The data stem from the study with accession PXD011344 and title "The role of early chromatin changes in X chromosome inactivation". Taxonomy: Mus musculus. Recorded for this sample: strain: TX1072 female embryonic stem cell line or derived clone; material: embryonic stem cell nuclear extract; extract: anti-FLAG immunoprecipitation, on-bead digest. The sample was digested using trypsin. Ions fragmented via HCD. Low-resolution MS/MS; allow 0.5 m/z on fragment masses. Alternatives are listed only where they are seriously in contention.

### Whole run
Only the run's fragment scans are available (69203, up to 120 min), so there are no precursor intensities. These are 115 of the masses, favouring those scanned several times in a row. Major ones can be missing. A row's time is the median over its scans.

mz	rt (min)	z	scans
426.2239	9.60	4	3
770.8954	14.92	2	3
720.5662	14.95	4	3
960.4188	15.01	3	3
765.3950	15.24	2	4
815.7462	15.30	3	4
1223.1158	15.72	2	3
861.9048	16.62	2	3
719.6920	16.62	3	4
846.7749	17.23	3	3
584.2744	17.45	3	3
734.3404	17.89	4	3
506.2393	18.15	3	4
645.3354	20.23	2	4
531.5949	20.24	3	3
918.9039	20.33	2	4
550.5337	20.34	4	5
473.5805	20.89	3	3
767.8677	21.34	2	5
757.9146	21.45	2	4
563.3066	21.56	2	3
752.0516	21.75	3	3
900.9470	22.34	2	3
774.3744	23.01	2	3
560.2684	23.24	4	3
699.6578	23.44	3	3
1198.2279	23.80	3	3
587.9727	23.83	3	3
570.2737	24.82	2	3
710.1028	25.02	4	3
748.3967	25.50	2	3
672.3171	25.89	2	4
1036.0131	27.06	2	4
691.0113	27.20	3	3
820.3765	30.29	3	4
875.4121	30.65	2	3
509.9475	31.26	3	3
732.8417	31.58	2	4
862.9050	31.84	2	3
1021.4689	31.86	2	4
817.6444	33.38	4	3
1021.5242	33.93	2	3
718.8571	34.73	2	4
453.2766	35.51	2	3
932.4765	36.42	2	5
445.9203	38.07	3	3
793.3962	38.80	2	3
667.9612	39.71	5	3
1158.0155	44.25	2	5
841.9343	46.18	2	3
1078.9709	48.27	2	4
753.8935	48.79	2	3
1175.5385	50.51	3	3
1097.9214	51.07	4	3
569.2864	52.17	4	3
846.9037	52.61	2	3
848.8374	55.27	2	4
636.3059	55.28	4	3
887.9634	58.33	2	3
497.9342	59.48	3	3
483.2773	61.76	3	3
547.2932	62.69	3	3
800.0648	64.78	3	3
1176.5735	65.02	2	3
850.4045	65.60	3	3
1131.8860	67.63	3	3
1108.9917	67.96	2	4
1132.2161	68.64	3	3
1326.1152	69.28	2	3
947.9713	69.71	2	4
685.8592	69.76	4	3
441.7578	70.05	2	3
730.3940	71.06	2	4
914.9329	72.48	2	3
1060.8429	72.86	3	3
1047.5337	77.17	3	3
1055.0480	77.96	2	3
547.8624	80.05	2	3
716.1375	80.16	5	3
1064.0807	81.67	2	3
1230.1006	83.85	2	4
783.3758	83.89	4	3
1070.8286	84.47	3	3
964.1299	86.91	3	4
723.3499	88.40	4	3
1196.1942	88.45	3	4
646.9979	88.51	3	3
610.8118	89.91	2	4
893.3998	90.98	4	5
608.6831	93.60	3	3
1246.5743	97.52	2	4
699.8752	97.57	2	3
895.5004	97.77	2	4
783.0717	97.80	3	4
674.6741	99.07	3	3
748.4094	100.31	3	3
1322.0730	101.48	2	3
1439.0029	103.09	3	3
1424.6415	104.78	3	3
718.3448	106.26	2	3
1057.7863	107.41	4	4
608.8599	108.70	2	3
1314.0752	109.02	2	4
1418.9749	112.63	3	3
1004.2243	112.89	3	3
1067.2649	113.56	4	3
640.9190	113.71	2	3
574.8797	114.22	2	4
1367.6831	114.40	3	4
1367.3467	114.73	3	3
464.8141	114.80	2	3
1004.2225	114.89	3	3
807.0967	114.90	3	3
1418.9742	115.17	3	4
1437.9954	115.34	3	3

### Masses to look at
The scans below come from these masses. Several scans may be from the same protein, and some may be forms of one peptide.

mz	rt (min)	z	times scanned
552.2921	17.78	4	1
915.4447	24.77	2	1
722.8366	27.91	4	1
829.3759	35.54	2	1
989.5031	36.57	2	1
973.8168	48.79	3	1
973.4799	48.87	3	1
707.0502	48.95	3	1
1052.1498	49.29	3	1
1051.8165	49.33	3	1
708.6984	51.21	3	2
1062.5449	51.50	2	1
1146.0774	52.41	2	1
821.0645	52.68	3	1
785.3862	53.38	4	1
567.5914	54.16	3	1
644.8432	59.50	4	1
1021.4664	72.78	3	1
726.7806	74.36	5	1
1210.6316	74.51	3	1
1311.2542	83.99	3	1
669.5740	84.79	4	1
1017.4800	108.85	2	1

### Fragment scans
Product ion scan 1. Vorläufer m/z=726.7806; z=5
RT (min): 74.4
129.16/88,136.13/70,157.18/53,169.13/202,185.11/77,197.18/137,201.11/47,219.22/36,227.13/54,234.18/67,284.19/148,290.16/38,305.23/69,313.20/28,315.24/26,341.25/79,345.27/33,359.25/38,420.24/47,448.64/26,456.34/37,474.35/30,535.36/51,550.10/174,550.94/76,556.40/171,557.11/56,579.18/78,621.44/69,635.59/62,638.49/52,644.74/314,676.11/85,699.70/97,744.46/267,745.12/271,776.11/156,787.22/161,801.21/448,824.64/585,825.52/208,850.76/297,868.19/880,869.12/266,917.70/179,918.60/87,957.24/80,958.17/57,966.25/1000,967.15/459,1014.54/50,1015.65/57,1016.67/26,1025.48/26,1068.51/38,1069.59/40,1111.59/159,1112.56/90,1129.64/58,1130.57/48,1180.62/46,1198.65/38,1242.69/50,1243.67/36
Peak identities: 234.18 = y2 | 305.23 = y3 | 420.24 = y4 | 676.11 = y12^2+ | 776.11 = y14^2+ | 824.64 = y15^2+ | 868.19 = y16^2+ | 917.70 = y17^2+ | 966.25 = y18^2+ | 644.74 = y18^3+ | 359.25 = b4 | 456.34 = b5 | 1069.59 = b10 | 535.36 = b10^2+ | 1198.65 = b11 | 635.59 = b12^2+ | 744.46 = b14^2+ | 801.21 = b15^2+ | 850.76 = b16^2+ | 129.16 = y1-H2O | 957.24 = y18-H2O^2+ | 341.25 = b4-H2O | 1180.62 = b11-H2O
Peptide: IGTSPLKEDKEAFAIVPVSPAEVRDLDFANDASK - 90%

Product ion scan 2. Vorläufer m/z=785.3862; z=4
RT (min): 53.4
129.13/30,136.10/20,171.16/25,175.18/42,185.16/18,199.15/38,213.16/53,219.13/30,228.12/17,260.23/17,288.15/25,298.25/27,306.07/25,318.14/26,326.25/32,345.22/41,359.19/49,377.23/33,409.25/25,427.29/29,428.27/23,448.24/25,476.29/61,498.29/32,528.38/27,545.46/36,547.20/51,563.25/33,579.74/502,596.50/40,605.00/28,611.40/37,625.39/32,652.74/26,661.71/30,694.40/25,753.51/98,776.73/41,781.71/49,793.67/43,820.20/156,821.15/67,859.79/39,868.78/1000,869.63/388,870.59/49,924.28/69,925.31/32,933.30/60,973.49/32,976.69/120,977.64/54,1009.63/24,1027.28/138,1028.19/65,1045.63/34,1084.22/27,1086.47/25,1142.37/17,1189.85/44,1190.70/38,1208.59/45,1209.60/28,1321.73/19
Peak identities: 175.18 = y1 | 1045.63 = y9 | 1208.59 = y10 | 1321.73 = y11 | 820.20 = y14^2+ | 868.78 = y15^2+ | 579.74 = y15^3+ | 933.30 = y16^2+ | 976.69 = y17^2+ | 1027.28 = y18^2+ | 1189.85 = y21^2+ | 219.13 = b2 | 306.07 = b3 | 377.23 = b4 | 476.29 = b5 | 563.25 = b6 | 973.49 = b10 | 1086.47 = b11 | 288.15 = b3-H2O | 359.19 = b4-H2O | 136.10 = Y immonium | 1209.60 = y10 13C
Peptide: MSSAVSPTPDITSEPPGYIYSSNFHAVKR - 99%

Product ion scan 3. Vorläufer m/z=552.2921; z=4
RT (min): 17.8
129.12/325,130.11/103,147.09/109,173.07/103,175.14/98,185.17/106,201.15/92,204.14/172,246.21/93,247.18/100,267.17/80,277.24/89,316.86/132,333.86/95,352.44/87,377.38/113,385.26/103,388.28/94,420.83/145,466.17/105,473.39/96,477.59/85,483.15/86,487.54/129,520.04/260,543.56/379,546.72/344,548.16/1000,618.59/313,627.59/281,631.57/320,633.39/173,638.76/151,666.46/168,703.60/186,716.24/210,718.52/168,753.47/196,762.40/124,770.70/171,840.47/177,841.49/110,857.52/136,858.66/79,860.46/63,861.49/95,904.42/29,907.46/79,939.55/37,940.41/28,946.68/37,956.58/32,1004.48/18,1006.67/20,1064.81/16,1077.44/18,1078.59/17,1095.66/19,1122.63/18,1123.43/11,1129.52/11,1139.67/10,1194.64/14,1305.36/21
Peak identities: 147.09 = y1 | 466.17 = y3 | 277.24 = y4^2+ | 666.46 = y5 | 333.86 = y5^2+ | 753.47 = y6 | 377.38 = y6^2+ | 840.47 = y7 | 420.83 = y7^2+ | 477.59 = y8^2+ | 1139.67 = y10 | 946.68 = y17^2+ | 631.57 = y17^3+ | 627.59 = b12^2+ | 129.12 = y1-H2O | 860.46 = y15-H2O^2+ | 618.59 = b12-H2O^2+ | 718.52 = b14-H2O^2+ | 548.16 = precursor-H2O^4+ | 841.49 = y7 13C
Peptide: EGKGPEERPSSVLSSLSYRK - 99%

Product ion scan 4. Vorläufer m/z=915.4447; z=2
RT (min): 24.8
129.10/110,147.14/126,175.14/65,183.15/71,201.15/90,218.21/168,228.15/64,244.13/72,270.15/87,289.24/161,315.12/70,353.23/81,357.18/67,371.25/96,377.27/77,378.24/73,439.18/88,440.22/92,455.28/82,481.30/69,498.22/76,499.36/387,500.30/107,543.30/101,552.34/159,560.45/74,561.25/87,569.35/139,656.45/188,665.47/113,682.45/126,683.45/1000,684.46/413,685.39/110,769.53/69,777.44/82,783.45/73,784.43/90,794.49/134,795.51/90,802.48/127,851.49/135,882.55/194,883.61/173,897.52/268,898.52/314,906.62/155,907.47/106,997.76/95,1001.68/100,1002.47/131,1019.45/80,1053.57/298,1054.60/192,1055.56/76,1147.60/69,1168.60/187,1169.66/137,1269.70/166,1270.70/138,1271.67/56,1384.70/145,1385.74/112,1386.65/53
Peak identities: 147.14 = y1 | 218.21 = y2 | 289.24 = y3 | 499.36 = y5 | 683.45 = y7 | 882.55 = y9 | 1053.57 = y11 | 1168.60 = y12 | 1269.70 = y13 | 1384.70 = y14 | 201.15 = b2 | 561.25 = b6 | 777.44 = b8 | 1019.45 = b11 | 1147.60 = b12 | 129.10 = y1-H2O | 481.30 = y5-H2O | 569.35 = y6-NH3 | 665.47 = y7-H2O | 794.49 = y8-NH3 | 183.15 = b2-H2O | 270.15 = b3-H2O | 357.18 = b4-H2O | 543.30 = b6-H2O | 1002.47 = b11-NH3 | 906.62 = precursor-H2O^2+ | 500.30 = y5 13C | 684.46 = y7 13C | 1054.60 = y11 13C | 1169.66 = y12 13C | 1270.70 = y13 13C | 1385.74 = y14 13C
Peptide: LSSSADTN[+0.9840]GNAQPSPLAAK - 85%; else LSSSADTNGN[+0.9840]AQPSPLAAK - 10%
The peaks do not settle the modification site.

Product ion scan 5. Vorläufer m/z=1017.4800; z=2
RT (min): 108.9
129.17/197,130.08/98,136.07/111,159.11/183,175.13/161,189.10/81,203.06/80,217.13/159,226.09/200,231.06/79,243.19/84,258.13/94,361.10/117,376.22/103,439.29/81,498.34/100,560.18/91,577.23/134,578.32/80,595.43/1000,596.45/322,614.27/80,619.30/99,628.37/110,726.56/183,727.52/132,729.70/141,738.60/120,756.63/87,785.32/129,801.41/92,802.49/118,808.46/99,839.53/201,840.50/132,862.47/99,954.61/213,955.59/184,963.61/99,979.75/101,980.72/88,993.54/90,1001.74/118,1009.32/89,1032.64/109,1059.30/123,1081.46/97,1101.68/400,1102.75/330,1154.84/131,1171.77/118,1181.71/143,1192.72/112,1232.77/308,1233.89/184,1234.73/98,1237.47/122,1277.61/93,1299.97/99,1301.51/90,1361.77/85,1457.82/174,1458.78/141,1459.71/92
Peak identities: 175.13 = y1 | 498.34 = y4 | 595.43 = y5 | 726.56 = y6 | 839.53 = y7 | 954.61 = y8 | 1101.68 = y9 | 1232.77 = y10 | 1457.82 = y12 | 729.70 = y12^2+ | 217.13 = b2 | 577.23 = b5 | 802.49 = b7 | 560.18 = b5-NH3 | 785.32 = b7-NH3 | 189.10 = a2 | 596.45 = y5 13C | 840.50 = y7 13C | 1102.75 = y9 13C | 1233.89 = y10 13C | 1458.78 = y12 13C
Peptide: SEMDNPQMFDLMPPLLR - 99%

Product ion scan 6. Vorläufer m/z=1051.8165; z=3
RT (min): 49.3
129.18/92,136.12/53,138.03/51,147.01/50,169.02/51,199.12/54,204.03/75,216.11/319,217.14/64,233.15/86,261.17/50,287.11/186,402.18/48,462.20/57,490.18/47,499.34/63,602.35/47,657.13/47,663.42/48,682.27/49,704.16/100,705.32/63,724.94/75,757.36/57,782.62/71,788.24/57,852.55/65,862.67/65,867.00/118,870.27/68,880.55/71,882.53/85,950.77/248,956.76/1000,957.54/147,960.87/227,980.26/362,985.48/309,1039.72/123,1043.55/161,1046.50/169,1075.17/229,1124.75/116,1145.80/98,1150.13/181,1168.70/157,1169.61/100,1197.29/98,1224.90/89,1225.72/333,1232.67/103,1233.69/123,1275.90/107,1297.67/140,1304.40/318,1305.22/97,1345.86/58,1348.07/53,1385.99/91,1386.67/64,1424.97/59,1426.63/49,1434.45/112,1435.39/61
Peak identities: 462.20 = y4 | 882.53 = y8 | 499.34 = y9^2+ | 1168.70 = y11 | 1297.67 = y12 | 1426.63 = y13 | 782.62 = y14^2+ | 960.87 = y17^2+ | 1075.17 = y20^2+ | 1124.75 = y21^2+ | 1224.90 = y24^2+ | 1275.90 = y25^2+ | 1304.40 = y26^2+ | 1385.99 = y27^2+ | 1434.45 = y28^2+ | 956.76 = y28^3+ | 980.26 = y29^3+ | 216.11 = b2 | 287.11 = b3 | 199.12 = b2-NH3 | 136.12 = Y immonium | 1169.61 = y11 13C
Peptide: SQAPYGTGGSVSAAEQVHEEGNDSSFVSLSR - 99%

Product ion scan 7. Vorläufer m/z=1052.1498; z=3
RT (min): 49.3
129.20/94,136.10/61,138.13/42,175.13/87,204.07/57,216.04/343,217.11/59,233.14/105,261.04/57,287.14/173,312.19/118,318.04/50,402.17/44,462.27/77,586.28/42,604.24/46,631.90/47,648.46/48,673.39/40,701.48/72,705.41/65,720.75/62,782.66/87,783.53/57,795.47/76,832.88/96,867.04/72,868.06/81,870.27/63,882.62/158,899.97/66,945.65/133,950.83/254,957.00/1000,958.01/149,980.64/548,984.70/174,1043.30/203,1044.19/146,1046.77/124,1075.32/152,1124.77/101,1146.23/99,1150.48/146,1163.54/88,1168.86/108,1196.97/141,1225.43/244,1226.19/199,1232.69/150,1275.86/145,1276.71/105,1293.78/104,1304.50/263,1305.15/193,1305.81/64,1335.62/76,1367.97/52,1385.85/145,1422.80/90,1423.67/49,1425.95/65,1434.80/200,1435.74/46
Relative to scan 6, this peptide measures about 1.00 Da heavier. Recurring here: that scan's b3, y4, y8, y14^2+, y26^2+, y28^2+, y28^3+ and y29^3+.
Peak identities: 175.13 = y1 | 462.27 = y4 | 795.47 = y7 | 882.62 = y8 | 782.66 = y14^2+ | 1196.97 = y23^2+ | 1225.43 = y24^2+ | 1304.50 = y26^2+ | 870.27 = y26^3+ | 1434.80 = y28^2+ | 957.00 = y28^3+ | 980.64 = y29^3+ | 216.04 = b2 | 287.14 = b3 | 604.24 = b6 | 705.41 = b7 | 1163.54 = b13 | 1150.48 = y11-H2O | 1425.95 = y28-H2O^2+ | 586.28 = b6-H2O | 673.39 = b15-H2O^2+ | 1168.86 = y22^2+ or y11 | 136.10 = Y immonium
Peptide: SQAPYGTGGSVSAAEQ[+0.9840]VHEEGNDSSFVSLSR - 55%; else SQAPYGTGGSVSAAEQVHEEGNDSSFVSLSR at M+1 - 15%; else SQAPYGTGGSVSAAEQVHEEGN[+0.9840]DSSFVSLSR - 15%; else other - 15%

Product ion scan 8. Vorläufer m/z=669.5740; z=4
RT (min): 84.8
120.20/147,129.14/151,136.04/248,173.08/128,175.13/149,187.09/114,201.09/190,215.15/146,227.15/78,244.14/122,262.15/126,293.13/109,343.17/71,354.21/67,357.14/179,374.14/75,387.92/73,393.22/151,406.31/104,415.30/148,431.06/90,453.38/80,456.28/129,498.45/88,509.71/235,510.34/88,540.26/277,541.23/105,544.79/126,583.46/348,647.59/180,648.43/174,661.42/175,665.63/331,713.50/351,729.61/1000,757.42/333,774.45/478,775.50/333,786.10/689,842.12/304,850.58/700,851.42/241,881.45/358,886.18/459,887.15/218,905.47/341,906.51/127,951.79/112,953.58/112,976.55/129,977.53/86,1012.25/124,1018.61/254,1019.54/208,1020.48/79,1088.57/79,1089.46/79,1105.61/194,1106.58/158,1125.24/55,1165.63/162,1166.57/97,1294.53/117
Peak identities: 175.13 = y1 | 262.15 = y2 | 393.22 = y3 | 540.26 = y4 | 881.45 = y7 | 1018.61 = y8 | 509.71 = y8^2+ | 1165.63 = y9 | 583.46 = y9^2+ | 1294.53 = y10 | 729.61 = y11^2+ | 786.10 = y12^2+ | 850.58 = y13^2+ | 886.18 = y14^2+ | 951.79 = y15^2+ | 244.14 = b2 | 343.17 = b3 | 456.28 = b4 | 774.45 = b7 | 387.92 = b7^2+ | 905.47 = b8 | 453.38 = b8^2+ | 976.55 = b9 | 1105.61 = b10 | 1012.25 = b17^2+ | 227.15 = b2-NH3 | 757.42 = b7-NH3 | 1088.57 = b10-NH3 | 120.20 = F immonium | 136.04 = Y immonium | 541.23 = y4 13C | 906.51 = b8 13C | 977.53 = b9 13C | 1019.54 = y8 13C | 1106.58 = b10 13C | 1166.57 = y9 13C
Peptide: KDVLFGNMAEIYEFHNNIFMSR - 99%

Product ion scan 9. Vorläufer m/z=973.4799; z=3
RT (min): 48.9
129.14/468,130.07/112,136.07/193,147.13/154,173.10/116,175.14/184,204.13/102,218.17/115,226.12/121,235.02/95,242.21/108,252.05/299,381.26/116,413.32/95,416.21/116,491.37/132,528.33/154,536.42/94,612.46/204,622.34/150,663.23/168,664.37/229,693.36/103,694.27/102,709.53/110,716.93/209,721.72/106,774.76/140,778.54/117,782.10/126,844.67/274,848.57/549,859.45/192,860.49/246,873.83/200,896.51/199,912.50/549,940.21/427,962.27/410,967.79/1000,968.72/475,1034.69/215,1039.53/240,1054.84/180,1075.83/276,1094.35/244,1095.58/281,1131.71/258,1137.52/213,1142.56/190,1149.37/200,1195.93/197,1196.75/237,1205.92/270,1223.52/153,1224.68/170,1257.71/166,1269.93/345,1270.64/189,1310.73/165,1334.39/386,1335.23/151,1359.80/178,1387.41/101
Peak identities: 147.13 = y1 | 218.17 = y2 | 381.26 = y3 | 528.33 = y4 | 1142.56 = y10 | 1257.71 = y11 | 848.57 = y16^2+ | 912.50 = y17^2+ | 1034.69 = y19^2+ | 1149.37 = y21^2+ | 1205.92 = y22^2+ | 1334.39 = y24^2+ | 252.05 = b2 | 622.34 = b5 | 1095.58 = b9 | 1223.52 = b10 | 612.46 = b10^2+ | 782.10 = b14^2+ | 1039.53 = b19^2+ | 1131.71 = b21^2+ | 129.14 = y1-H2O | 235.02 = b2-NH3 | 1359.80 = b12-H2O | 1269.93 = b23^2+ or y23^2+ | 967.79 = precursor-H2O^3+ | 136.07 = Y immonium
Peptide: HNKELQTMLKPGGQVDGDEALEFYAK - 99%

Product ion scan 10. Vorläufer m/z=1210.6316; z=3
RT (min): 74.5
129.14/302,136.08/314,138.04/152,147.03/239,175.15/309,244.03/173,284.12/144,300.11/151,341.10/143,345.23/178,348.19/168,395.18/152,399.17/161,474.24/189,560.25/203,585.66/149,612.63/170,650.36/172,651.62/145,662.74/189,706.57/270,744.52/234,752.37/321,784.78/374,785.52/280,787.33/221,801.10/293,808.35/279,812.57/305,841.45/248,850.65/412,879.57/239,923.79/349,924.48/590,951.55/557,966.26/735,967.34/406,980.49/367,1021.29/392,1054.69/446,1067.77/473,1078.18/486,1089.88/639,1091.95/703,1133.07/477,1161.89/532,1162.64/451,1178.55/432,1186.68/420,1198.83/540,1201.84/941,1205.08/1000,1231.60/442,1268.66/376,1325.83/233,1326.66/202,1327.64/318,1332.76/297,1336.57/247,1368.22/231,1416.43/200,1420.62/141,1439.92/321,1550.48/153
Same neutral mass as scan 1, at another charge and at about the same time. The peaks in common include that scan's b11, b14^2+, b15^2+, b16^2+ and y18^2+.
Peak identities: 147.03 = y1 | 752.37 = y7 | 980.49 = y9 | 966.26 = y18^2+ | 1021.29 = y28^3+ | 1198.83 = b11 | 744.52 = b14^2+ | 801.10 = b15^2+ | 850.65 = b16^2+ | 1268.66 = b24^2+ | 1325.83 = b25^2+ | 1439.92 = b27^2+ | 1133.07 = b32^3+ | 129.14 = y1-H2O | 1332.76 = y12-H2O | 341.10 = b4-H2O | 808.35 = b8-H2O | 924.48 = b9-NH3 | 244.03 = a3
Peptide: IGTSPLKEDKEAFAIVPVSPAEVRDLDFANDASK - 90%

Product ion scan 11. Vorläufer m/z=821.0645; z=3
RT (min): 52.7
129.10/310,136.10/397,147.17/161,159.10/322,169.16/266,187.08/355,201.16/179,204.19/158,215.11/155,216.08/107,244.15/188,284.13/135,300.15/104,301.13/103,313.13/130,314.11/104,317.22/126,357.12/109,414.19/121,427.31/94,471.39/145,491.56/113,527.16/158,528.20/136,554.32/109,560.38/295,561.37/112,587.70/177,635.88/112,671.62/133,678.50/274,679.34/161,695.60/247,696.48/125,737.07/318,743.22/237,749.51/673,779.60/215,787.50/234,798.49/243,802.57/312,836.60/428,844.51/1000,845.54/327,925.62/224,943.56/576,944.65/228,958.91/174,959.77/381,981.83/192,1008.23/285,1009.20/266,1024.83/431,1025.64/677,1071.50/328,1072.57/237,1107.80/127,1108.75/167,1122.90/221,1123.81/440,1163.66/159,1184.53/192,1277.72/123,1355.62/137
Peak identities: 147.17 = y1 | 204.19 = y2 | 317.22 = y3 | 560.38 = y5 | 787.50 = y7 | 844.51 = y8 | 943.56 = y9 | 1163.66 = y11 | 1277.72 = y12 | 187.08 = b2 | 1071.50 = b10 | 1184.53 = b11 | 1355.62 = b13 | 678.50 = b13^2+ | 129.10 = y1-H2O | 925.62 = y9-H2O | 169.16 = b2-H2O | 284.13 = b3-NH3 | 159.10 = a2 | 136.10 = Y immonium | 561.37 = y5 13C | 845.54 = y8 13C | 944.65 = y9 13C | 1072.57 = b10 13C
Peptide: SVNDSMHQTAINGYVGNINELGK - 99%

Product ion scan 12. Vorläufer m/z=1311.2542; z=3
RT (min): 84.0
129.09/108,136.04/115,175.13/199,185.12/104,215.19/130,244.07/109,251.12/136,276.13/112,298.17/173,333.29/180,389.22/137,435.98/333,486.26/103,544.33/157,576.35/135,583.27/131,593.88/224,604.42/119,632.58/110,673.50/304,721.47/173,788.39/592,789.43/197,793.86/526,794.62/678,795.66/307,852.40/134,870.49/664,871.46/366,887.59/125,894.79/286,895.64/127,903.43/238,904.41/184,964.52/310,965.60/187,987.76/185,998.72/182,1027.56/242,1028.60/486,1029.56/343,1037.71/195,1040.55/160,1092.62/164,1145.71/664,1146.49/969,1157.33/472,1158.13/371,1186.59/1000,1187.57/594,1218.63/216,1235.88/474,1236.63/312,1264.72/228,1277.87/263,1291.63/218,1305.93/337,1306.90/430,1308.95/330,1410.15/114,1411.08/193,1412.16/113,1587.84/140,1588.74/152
Peak identities: 175.13 = y1 | 333.29 = y3 | 576.35 = y5 | 788.39 = y7 | 903.43 = y8 | 1186.59 = y11 | 593.88 = y11^2+ | 852.40 = y15^2+ | 251.12 = b2 | 964.52 = b9 | 583.27 = b11^2+ | 632.58 = b12^2+ | 998.72 = b18^2+ | 1235.88 = b22^2+ | 1308.95 = b23^2+ | 136.04 = Y immonium | 789.43 = y7 13C | 965.60 = b9 13C | 1187.57 = y11 13C
Peptide: HLATGHYLAAEVDPDFEEECLEFQPSVDPDQDASR at M+1 - 85%; else HLATGHYLAAEVDPDFEEECLEFQ[+0.9840]PSVDPDQDASR - 5%
The 1 Da shift has two readings: isotope or deamidation.

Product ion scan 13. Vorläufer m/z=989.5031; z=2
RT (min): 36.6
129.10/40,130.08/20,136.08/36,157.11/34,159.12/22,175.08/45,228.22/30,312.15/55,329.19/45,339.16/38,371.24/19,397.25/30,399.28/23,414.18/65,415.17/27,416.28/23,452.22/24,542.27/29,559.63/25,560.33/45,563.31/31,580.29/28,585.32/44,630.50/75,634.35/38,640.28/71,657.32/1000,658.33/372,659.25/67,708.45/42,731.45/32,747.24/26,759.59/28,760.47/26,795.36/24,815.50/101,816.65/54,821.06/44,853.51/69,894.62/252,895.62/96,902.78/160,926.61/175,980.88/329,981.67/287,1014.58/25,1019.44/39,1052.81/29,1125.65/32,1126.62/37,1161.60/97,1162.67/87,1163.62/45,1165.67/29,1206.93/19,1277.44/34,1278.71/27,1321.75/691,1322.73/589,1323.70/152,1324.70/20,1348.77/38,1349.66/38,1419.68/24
Peak identities: 175.08 = y1 | 329.19 = y3 | 630.50 = y6 | 759.59 = y7 | 1125.65 = y11 | 563.31 = y11^2+ | 1321.75 = y13 | 228.22 = b2 | 414.18 = b4 | 542.27 = b5 | 657.32 = b6 | 853.51 = b8 | 1348.77 = b13 | 157.11 = y1-H2O | 312.15 = y3-NH3 | 399.28 = y4-NH3 | 1419.68 = y14-NH3 | 397.25 = b4-NH3 | 640.28 = b6-NH3 | 129.10 = a1 | 902.78 = b18^2+ or y18-H2O^2+ | 980.88 = precursor-H2O^2+ | 658.33 = b6 13C | 1322.73 = y13 13C | 1349.66 = b13 13C
Peptide: RAGEQDPVPTPAELTSPGR - 99%

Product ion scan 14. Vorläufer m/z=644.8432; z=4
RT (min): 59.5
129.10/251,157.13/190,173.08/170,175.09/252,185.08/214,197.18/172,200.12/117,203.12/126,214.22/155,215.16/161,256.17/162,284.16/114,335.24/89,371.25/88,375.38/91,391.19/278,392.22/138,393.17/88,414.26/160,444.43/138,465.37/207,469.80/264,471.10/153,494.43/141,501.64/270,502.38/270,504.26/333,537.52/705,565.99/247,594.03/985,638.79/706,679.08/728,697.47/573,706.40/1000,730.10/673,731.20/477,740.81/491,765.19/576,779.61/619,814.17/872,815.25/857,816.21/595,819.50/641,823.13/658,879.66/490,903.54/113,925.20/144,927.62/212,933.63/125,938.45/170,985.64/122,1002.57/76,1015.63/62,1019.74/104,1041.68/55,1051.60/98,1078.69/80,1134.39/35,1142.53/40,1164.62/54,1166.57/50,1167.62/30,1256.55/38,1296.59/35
Peak identities: 175.09 = y1 | 391.19 = y3 | 504.26 = y4 | 706.40 = y6 | 819.50 = y7 | 371.25 = b3 | 927.62 = b8 | 1041.68 = b10 | 1142.53 = b11 | 779.61 = b15^2+ | 823.13 = b16^2+ | 879.66 = b17^2+ | 157.13 = y1-H2O | 1002.57 = y9-NH3 | 1296.59 = b13-H2O | 129.10 = a1
Peptide: RLTLKDSIGGTGDQDSLLTTLSER - 99%

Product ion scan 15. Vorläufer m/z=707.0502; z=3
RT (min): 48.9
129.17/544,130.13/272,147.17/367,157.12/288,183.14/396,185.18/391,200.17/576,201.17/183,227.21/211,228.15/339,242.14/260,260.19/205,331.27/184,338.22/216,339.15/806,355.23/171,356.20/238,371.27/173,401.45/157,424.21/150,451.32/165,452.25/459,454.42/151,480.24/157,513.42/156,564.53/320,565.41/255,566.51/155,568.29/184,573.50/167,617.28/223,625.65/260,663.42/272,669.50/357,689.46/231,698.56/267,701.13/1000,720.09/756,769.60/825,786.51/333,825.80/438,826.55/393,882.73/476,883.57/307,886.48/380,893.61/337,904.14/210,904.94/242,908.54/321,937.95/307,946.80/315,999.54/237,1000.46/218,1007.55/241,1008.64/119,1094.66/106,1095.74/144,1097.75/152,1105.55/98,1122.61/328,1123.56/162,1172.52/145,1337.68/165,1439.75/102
Peak identities: 147.17 = y1 | 260.19 = y2 | 908.54 = y7 | 1007.55 = y8 | 1122.61 = y9 | 1337.68 = y11 | 669.50 = y11^2+ | 720.09 = y12^2+ | 769.60 = y13^2+ | 513.42 = y13^3+ | 825.80 = y14^2+ | 882.73 = y15^2+ | 946.80 = y16^2+ | 228.15 = b2 | 356.20 = b3 | 129.17 = y1-H2O | 242.14 = y2-H2O | 371.27 = y3-NH3 | 1105.55 = y9-NH3 | 338.22 = b3-H2O | 451.32 = b4-H2O | 452.25 = b4-NH3 | 663.42 = b6-H2O | 1094.66 = b10-H2O | 200.17 = a2 | 701.13 = precursor-H2O^3+ | 1008.64 = y8 13C | 1123.56 = y9 13C
Peptide: QVQLLVTSQDVDNYKQIK - 99%

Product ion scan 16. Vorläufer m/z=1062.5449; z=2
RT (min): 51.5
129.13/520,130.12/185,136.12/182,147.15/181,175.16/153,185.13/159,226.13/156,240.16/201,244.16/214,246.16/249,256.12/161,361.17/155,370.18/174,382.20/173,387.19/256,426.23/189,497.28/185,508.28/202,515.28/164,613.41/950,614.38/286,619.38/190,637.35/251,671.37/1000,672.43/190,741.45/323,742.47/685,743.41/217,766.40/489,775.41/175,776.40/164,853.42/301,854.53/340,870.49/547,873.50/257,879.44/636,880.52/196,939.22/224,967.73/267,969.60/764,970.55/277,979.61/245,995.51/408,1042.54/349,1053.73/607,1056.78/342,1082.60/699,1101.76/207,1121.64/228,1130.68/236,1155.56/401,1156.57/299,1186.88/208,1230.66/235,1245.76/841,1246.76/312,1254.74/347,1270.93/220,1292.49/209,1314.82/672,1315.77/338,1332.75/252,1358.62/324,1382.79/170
Peak identities: 147.15 = y1 | 246.16 = y2 | 361.17 = y3 | 671.37 = y6 | 742.47 = y7 | 870.49 = y8 | 969.60 = y9 | 1082.60 = y10 | 1245.76 = y11 | 1358.62 = y12 | 508.28 = b4 | 637.35 = b5 | 766.40 = b6 | 879.44 = b7 | 1042.54 = b8 | 1155.56 = b9 | 1254.74 = b10 | 1382.79 = b11 | 129.13 = y1-H2O | 619.38 = b5-H2O | 1053.73 = precursor-H2O^2+ | 672.43 = y6 13C | 743.41 = y7 13C | 880.52 = b7 13C | 970.55 = y9 13C | 1156.57 = b9 13C | 1246.76 = y11 13C
Peptide: YSEKEEIYIVQAPNVDVK - 99%

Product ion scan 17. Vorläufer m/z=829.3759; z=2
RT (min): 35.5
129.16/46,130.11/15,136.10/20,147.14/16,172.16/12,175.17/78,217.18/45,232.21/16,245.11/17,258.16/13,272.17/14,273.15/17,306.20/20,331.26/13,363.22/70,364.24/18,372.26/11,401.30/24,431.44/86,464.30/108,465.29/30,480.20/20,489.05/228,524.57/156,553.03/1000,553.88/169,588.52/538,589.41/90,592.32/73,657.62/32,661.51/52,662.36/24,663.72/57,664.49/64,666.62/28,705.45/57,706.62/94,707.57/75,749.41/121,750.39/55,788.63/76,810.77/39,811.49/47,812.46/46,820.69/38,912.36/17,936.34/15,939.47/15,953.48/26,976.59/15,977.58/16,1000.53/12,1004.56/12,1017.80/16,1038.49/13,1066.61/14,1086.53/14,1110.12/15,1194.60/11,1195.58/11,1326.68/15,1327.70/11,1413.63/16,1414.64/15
Peak identities: 175.17 = y1 | 306.20 = y2 | 363.22 = y3 | 464.30 = y4 | 592.32 = y5 | 705.45 = y6 | 431.44 = y7^2+ | 489.05 = y8^2+ | 524.57 = y9^2+ | 553.03 = y10^2+ | 588.52 = y11^2+ | 663.72 = y12^2+ | 953.48 = b9 | 1194.60 = b11 | 217.18 = a2 | 364.24 = y3 13C | 1195.58 = b11 13C
Peptide: MLSC[+47.9847]AGADRLQTGMR - 90%

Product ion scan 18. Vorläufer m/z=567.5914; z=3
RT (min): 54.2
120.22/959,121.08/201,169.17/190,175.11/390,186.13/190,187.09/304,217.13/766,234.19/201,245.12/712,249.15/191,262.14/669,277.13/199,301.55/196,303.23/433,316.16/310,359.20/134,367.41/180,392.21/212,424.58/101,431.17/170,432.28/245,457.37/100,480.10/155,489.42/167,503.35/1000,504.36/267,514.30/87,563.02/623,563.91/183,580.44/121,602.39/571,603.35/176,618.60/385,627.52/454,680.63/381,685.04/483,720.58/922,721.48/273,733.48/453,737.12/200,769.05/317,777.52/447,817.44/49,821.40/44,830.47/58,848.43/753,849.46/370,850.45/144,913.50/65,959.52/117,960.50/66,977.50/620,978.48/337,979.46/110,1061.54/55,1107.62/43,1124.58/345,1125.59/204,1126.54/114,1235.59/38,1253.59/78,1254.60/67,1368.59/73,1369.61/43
Peak identities: 175.11 = y1 | 303.23 = y2 | 432.28 = y3 | 503.35 = y4 | 602.39 = y5 | 733.48 = y6 | 367.41 = y6^2+ | 848.43 = y7 | 424.58 = y7^2+ | 977.50 = y8 | 489.42 = y8^2+ | 1124.58 = y9 | 563.02 = y9^2+ | 1253.59 = y10 | 627.52 = y10^2+ | 1368.59 = y11 | 685.04 = y11^2+ | 720.58 = y12^2+ | 777.52 = y13^2+ | 262.14 = b2 | 830.47 = y7-H2O | 959.52 = y8-H2O | 1107.62 = y9-NH3 | 1235.59 = y10-H2O | 245.12 = b2-NH3 | 316.16 = b3-NH3 | 431.17 = b4-NH3 | 234.19 = a2 | 120.22 = F immonium | 504.36 = y4 13C | 603.35 = y5 13C | 849.46 = y7 13C | 978.48 = y8 13C | 1125.59 = y9 13C | 1254.60 = y10 13C | 1369.61 = y11 13C
Peptide: FNADEFEDMVAEKR - 99%

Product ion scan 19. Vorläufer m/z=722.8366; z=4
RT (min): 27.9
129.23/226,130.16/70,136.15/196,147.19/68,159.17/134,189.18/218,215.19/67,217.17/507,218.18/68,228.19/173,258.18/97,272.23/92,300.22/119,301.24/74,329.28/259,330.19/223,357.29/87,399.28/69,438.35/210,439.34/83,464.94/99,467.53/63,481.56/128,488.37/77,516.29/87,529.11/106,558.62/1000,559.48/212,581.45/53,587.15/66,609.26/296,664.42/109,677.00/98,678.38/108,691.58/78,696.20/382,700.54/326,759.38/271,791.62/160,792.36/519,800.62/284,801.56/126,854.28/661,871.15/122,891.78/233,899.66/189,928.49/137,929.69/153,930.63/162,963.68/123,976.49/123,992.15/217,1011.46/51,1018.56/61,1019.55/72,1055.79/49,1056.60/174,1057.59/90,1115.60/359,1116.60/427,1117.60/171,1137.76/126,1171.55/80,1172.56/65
Peak identities: 147.19 = y1 | 928.49 = y8 | 464.94 = y8^2+ | 1056.60 = y10 | 529.11 = y10^2+ | 1171.55 = y11 | 700.54 = y13^2+ | 467.53 = y13^3+ | 871.15 = y16^2+ | 899.66 = y17^2+ | 992.15 = y19^2+ | 1137.76 = y21^2+ | 891.78 = y24^3+ | 217.17 = b2 | 516.29 = b4 | 258.18 = y2-NH3 | 691.58 = y13-H2O^2+ | 189.18 = a2 | 488.37 = a4 | 963.68 = y18^2+ or b8 | 136.15 = Y immonium | 159.17 = W immonium | 1057.59 = y10 13C | 1172.56 = y11 13C
Peptide: SELWVYKGQGPDEPMDGASGENEHKK - 99%

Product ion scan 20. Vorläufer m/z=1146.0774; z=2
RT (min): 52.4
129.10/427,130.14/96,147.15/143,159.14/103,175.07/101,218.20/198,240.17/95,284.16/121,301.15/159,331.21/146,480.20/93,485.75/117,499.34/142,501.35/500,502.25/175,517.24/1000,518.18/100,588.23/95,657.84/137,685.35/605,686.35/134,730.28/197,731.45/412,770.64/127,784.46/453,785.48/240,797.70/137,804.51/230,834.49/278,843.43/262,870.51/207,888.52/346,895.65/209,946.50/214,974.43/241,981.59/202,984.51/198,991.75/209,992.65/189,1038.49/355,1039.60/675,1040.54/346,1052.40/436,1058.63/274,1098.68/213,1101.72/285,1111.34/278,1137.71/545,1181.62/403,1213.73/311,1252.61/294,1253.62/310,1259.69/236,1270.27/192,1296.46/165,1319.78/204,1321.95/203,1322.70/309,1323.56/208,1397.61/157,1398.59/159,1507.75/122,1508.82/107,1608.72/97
Peak identities: 147.15 = y1 | 501.35 = y5 | 784.46 = y8 | 1098.68 = y12 | 1252.61 = y14 | 895.65 = y19^2+ | 502.25 = b4 | 730.28 = b6 | 843.43 = b7 | 1039.60 = b9 | 1507.75 = b15 | 129.10 = a1 | 785.48 = y8 13C | 1040.54 = b9 13C | 1508.82 = b15 13C
Peptide: RESEVELPVPGAGADGPEPGLSK - 90%

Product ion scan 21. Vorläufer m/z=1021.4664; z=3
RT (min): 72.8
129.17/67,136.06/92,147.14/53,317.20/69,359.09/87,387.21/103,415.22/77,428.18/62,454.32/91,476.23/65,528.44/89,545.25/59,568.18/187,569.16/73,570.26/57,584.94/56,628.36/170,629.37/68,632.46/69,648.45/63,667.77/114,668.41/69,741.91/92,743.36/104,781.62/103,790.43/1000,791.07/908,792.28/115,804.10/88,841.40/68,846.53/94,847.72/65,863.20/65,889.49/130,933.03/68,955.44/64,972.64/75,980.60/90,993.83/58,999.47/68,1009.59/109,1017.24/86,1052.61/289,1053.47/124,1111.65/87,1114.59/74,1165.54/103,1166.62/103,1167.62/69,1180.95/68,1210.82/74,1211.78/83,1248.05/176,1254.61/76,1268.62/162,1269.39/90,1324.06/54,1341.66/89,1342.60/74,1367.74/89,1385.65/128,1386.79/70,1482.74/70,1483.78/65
Peak identities: 147.14 = y1 | 317.20 = y3 | 454.32 = y4 | 889.49 = y8 | 1052.61 = y9 | 1165.54 = y10 | 1385.65 = y12 | 1111.65 = y20^2+ | 1210.82 = y22^2+ | 476.23 = b5 | 841.40 = b8 | 1166.62 = b11 | 129.17 = y1-H2O | 1367.74 = y12-H2O | 359.09 = b4-H2O | 545.25 = b6-H3PO4 | 743.36 = b8-H3PO4 | 955.44 = b10-H3PO4 | 741.91 = b15-H3PO4^2+ or y13^2+ | 790.43 = y14^2+ or b16-H3PO4^2+ | 136.06 = Y immonium | 1167.62 = b11 13C | 1386.79 = y12 13C
Peptide: MSSAVS[+79.9663]PTPDITSEPPGYIYSSNFHAVK - 80%; else MSSAVSPT[+79.9663]PDITSEPPGYIYSSNFHAVK - 10%
The peaks do not settle the modification site.

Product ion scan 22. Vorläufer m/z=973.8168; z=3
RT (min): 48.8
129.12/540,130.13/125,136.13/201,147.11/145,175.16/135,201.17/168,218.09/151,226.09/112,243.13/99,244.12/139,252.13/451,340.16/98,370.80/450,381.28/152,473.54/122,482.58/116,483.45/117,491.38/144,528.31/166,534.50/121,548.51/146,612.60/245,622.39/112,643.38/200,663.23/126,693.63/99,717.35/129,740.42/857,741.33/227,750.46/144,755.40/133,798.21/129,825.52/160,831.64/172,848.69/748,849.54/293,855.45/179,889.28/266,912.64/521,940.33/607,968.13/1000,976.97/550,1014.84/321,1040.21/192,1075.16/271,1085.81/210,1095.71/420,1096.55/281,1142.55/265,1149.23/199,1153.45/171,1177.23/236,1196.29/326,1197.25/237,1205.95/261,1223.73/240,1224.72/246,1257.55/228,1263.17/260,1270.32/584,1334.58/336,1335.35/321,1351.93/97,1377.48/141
Peak identities: 147.11 = y1 | 218.09 = y2 | 381.28 = y3 | 528.31 = y4 | 1142.55 = y10 | 1257.55 = y11 | 848.69 = y16^2+ | 912.64 = y17^2+ | 1149.23 = y21^2+ | 1205.95 = y22^2+ | 1270.32 = y23^2+ | 1334.58 = y24^2+ | 252.13 = b2 | 622.39 = b5 | 750.46 = b6 | 1095.71 = b9 | 548.51 = b9^2+ | 1223.73 = b10 | 612.60 = b10^2+ | 831.64 = b15^2+ | 889.28 = b16^2+ | 693.63 = b19^3+ | 1075.16 = b20^2+ | 1196.29 = b22^2+ | 129.12 = y1-H2O | 201.17 = y2-NH3 | 136.13 = Y immonium | 1096.55 = b9 13C
Peptide: HNKELQTMLKPGGQVDGDEALEFYAK at M+1 - 85%; else other - 15%

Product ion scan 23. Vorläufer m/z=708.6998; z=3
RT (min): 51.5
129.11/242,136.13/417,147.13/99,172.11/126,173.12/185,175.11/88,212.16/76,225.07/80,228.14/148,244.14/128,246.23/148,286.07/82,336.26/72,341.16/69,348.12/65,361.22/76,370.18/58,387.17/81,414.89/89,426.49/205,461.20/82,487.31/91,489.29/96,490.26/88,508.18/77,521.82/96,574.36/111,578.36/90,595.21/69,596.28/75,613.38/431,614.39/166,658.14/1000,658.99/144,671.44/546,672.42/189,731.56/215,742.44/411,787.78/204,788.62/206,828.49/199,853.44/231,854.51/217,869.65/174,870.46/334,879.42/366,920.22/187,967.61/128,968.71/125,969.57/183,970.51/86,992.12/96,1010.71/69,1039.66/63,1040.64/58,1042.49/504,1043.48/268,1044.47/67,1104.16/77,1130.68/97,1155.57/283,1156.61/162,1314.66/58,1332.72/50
Same neutral mass as scan 16, at another charge and at about the same time. The peaks in common include scan 16's b9, y1, y2, y3, y6, y7, y8 and y9.
Peak identities: 147.13 = y1 | 246.23 = y2 | 361.22 = y3 | 574.36 = y5 | 671.44 = y6 | 336.26 = y6^2+ | 742.44 = y7 | 870.46 = y8 | 969.57 = y9 | 508.18 = b4 | 879.42 = b7 | 1042.49 = b8 | 521.82 = b8^2+ | 1155.57 = b9 | 578.36 = b9^2+ | 129.11 = y1-H2O | 228.14 = y2-H2O | 853.44 = y8-NH3 | 136.13 = Y immonium | 672.42 = y6 13C | 970.51 = y9 13C | 1043.48 = b8 13C | 1156.61 = b9 13C
Peptide: YSEKEEIYIVQAPNVDVK - 99%

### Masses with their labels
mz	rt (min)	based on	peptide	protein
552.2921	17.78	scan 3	EGKGPEERPSSVLSSLSYRK	Myo18a
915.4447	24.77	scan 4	LSSSADTN[+0.9840]GNAQPSPLAAK (site uncertain)	Sorbs1
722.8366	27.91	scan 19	SELWVYKGQGPDEPMDGASGENEHKK	Itpr1
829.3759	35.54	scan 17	MLSC[+47.9847]AGADRLQTGMR	Rpl10 (or a close relative)
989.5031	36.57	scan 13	RAGEQDPVPTPAELTSPGR	Sorbs1
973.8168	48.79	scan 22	HNKELQTMLKPGGQVDGDEALEFYAK at M+1	Itpr1
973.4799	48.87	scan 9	HNKELQTMLKPGGQVDGDEALEFYAK	Itpr1
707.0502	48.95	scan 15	QVQLLVTSQDVDNYKQIK	Itpr1
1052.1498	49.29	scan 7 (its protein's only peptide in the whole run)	SQAPYGTGGSVSAAEQ[+0.9840]VHEEGNDSSFVSLSR (modification uncertain)	Pprc1 (rests on one peptide)
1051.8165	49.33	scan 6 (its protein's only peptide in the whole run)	SQAPYGTGGSVSAAEQVHEEGNDSSFVSLSR	Pprc1 (rests on one peptide)
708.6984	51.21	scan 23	YSEKEEIYIVQAPNVDVK	Mcf2
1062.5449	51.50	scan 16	YSEKEEIYIVQAPNVDVK	Mcf2
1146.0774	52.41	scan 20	RESEVELPVPGAGADGPEPGLSK	Rbfox2
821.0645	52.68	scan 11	SVNDSMHQTAINGYVGNINELGK	Mcf2
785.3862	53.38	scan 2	MSSAVSPTPDITSEPPGYIYSSNFHAVKR	a variant or close relative of Sorbs1
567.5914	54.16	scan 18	FNADEFEDMVAEKR	Rpl10
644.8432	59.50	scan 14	RLTLKDSIGGTGDQDSLLTTLSER	Myo18a
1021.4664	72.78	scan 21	MSSAVS[+79.9663]PTPDITSEPPGYIYSSNFHAVK (site uncertain)	a variant or close relative of Sorbs1
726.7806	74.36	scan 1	IGTSPLKEDKEAFAIVPVSPAEVRDLDFANDASK	Itpr1
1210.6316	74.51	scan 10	IGTSPLKEDKEAFAIVPVSPAEVRDLDFANDASK	Itpr1
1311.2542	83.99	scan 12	HLATGHYLAAEVDPDFEEECLEFQPSVDPDQDASR at M+1	Itpr1
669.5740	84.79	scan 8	KDVLFGNMAEIYEFHNNIFMSR	Mcf2
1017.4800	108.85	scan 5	SEMDNPQMFDLMPPLLR	Mcf2

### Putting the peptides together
- Scans 1, 9, 10, 12, 15, 19 and 22: 5 peptides of Inositol 1,4,5-trisphosphate-gated calcium channel ITPR1 (Itpr1, P11881). These scans cover residues 307-341, 418-451, 1099-1116, 1129-1154 and 2165-2190 of its 2749 residues.
- Scans 2, 4, 13 and 21: 4 peptides of Sorbin and SH3 domain-containing protein 1 (Sorbs1, Q62417) or of its close relatives.
- Scans 3 and 14: 2 peptides of Unconventional myosin-XVIIIa (Myo18a, A0A4Y5WWJ7). These scans cover residues 1983-2026 of its 2409 residues.
- Scans 5, 8, 11, 16 and 23: 4 peptides of Mcf.2 transforming sequence (Mcf2, Q8BLE2). These scans cover residues 625-641, 644-665, 773-795 and 882-899 of its 1031 residues.
- Scans 17 and 18: 2 peptides of Large ribosomal subunit protein uL16 (Rpl10, Q6ZWV3). These scans cover residues 102-116 and 176-189 of its 214 residues. 1 of the peptides could also come from a close relative.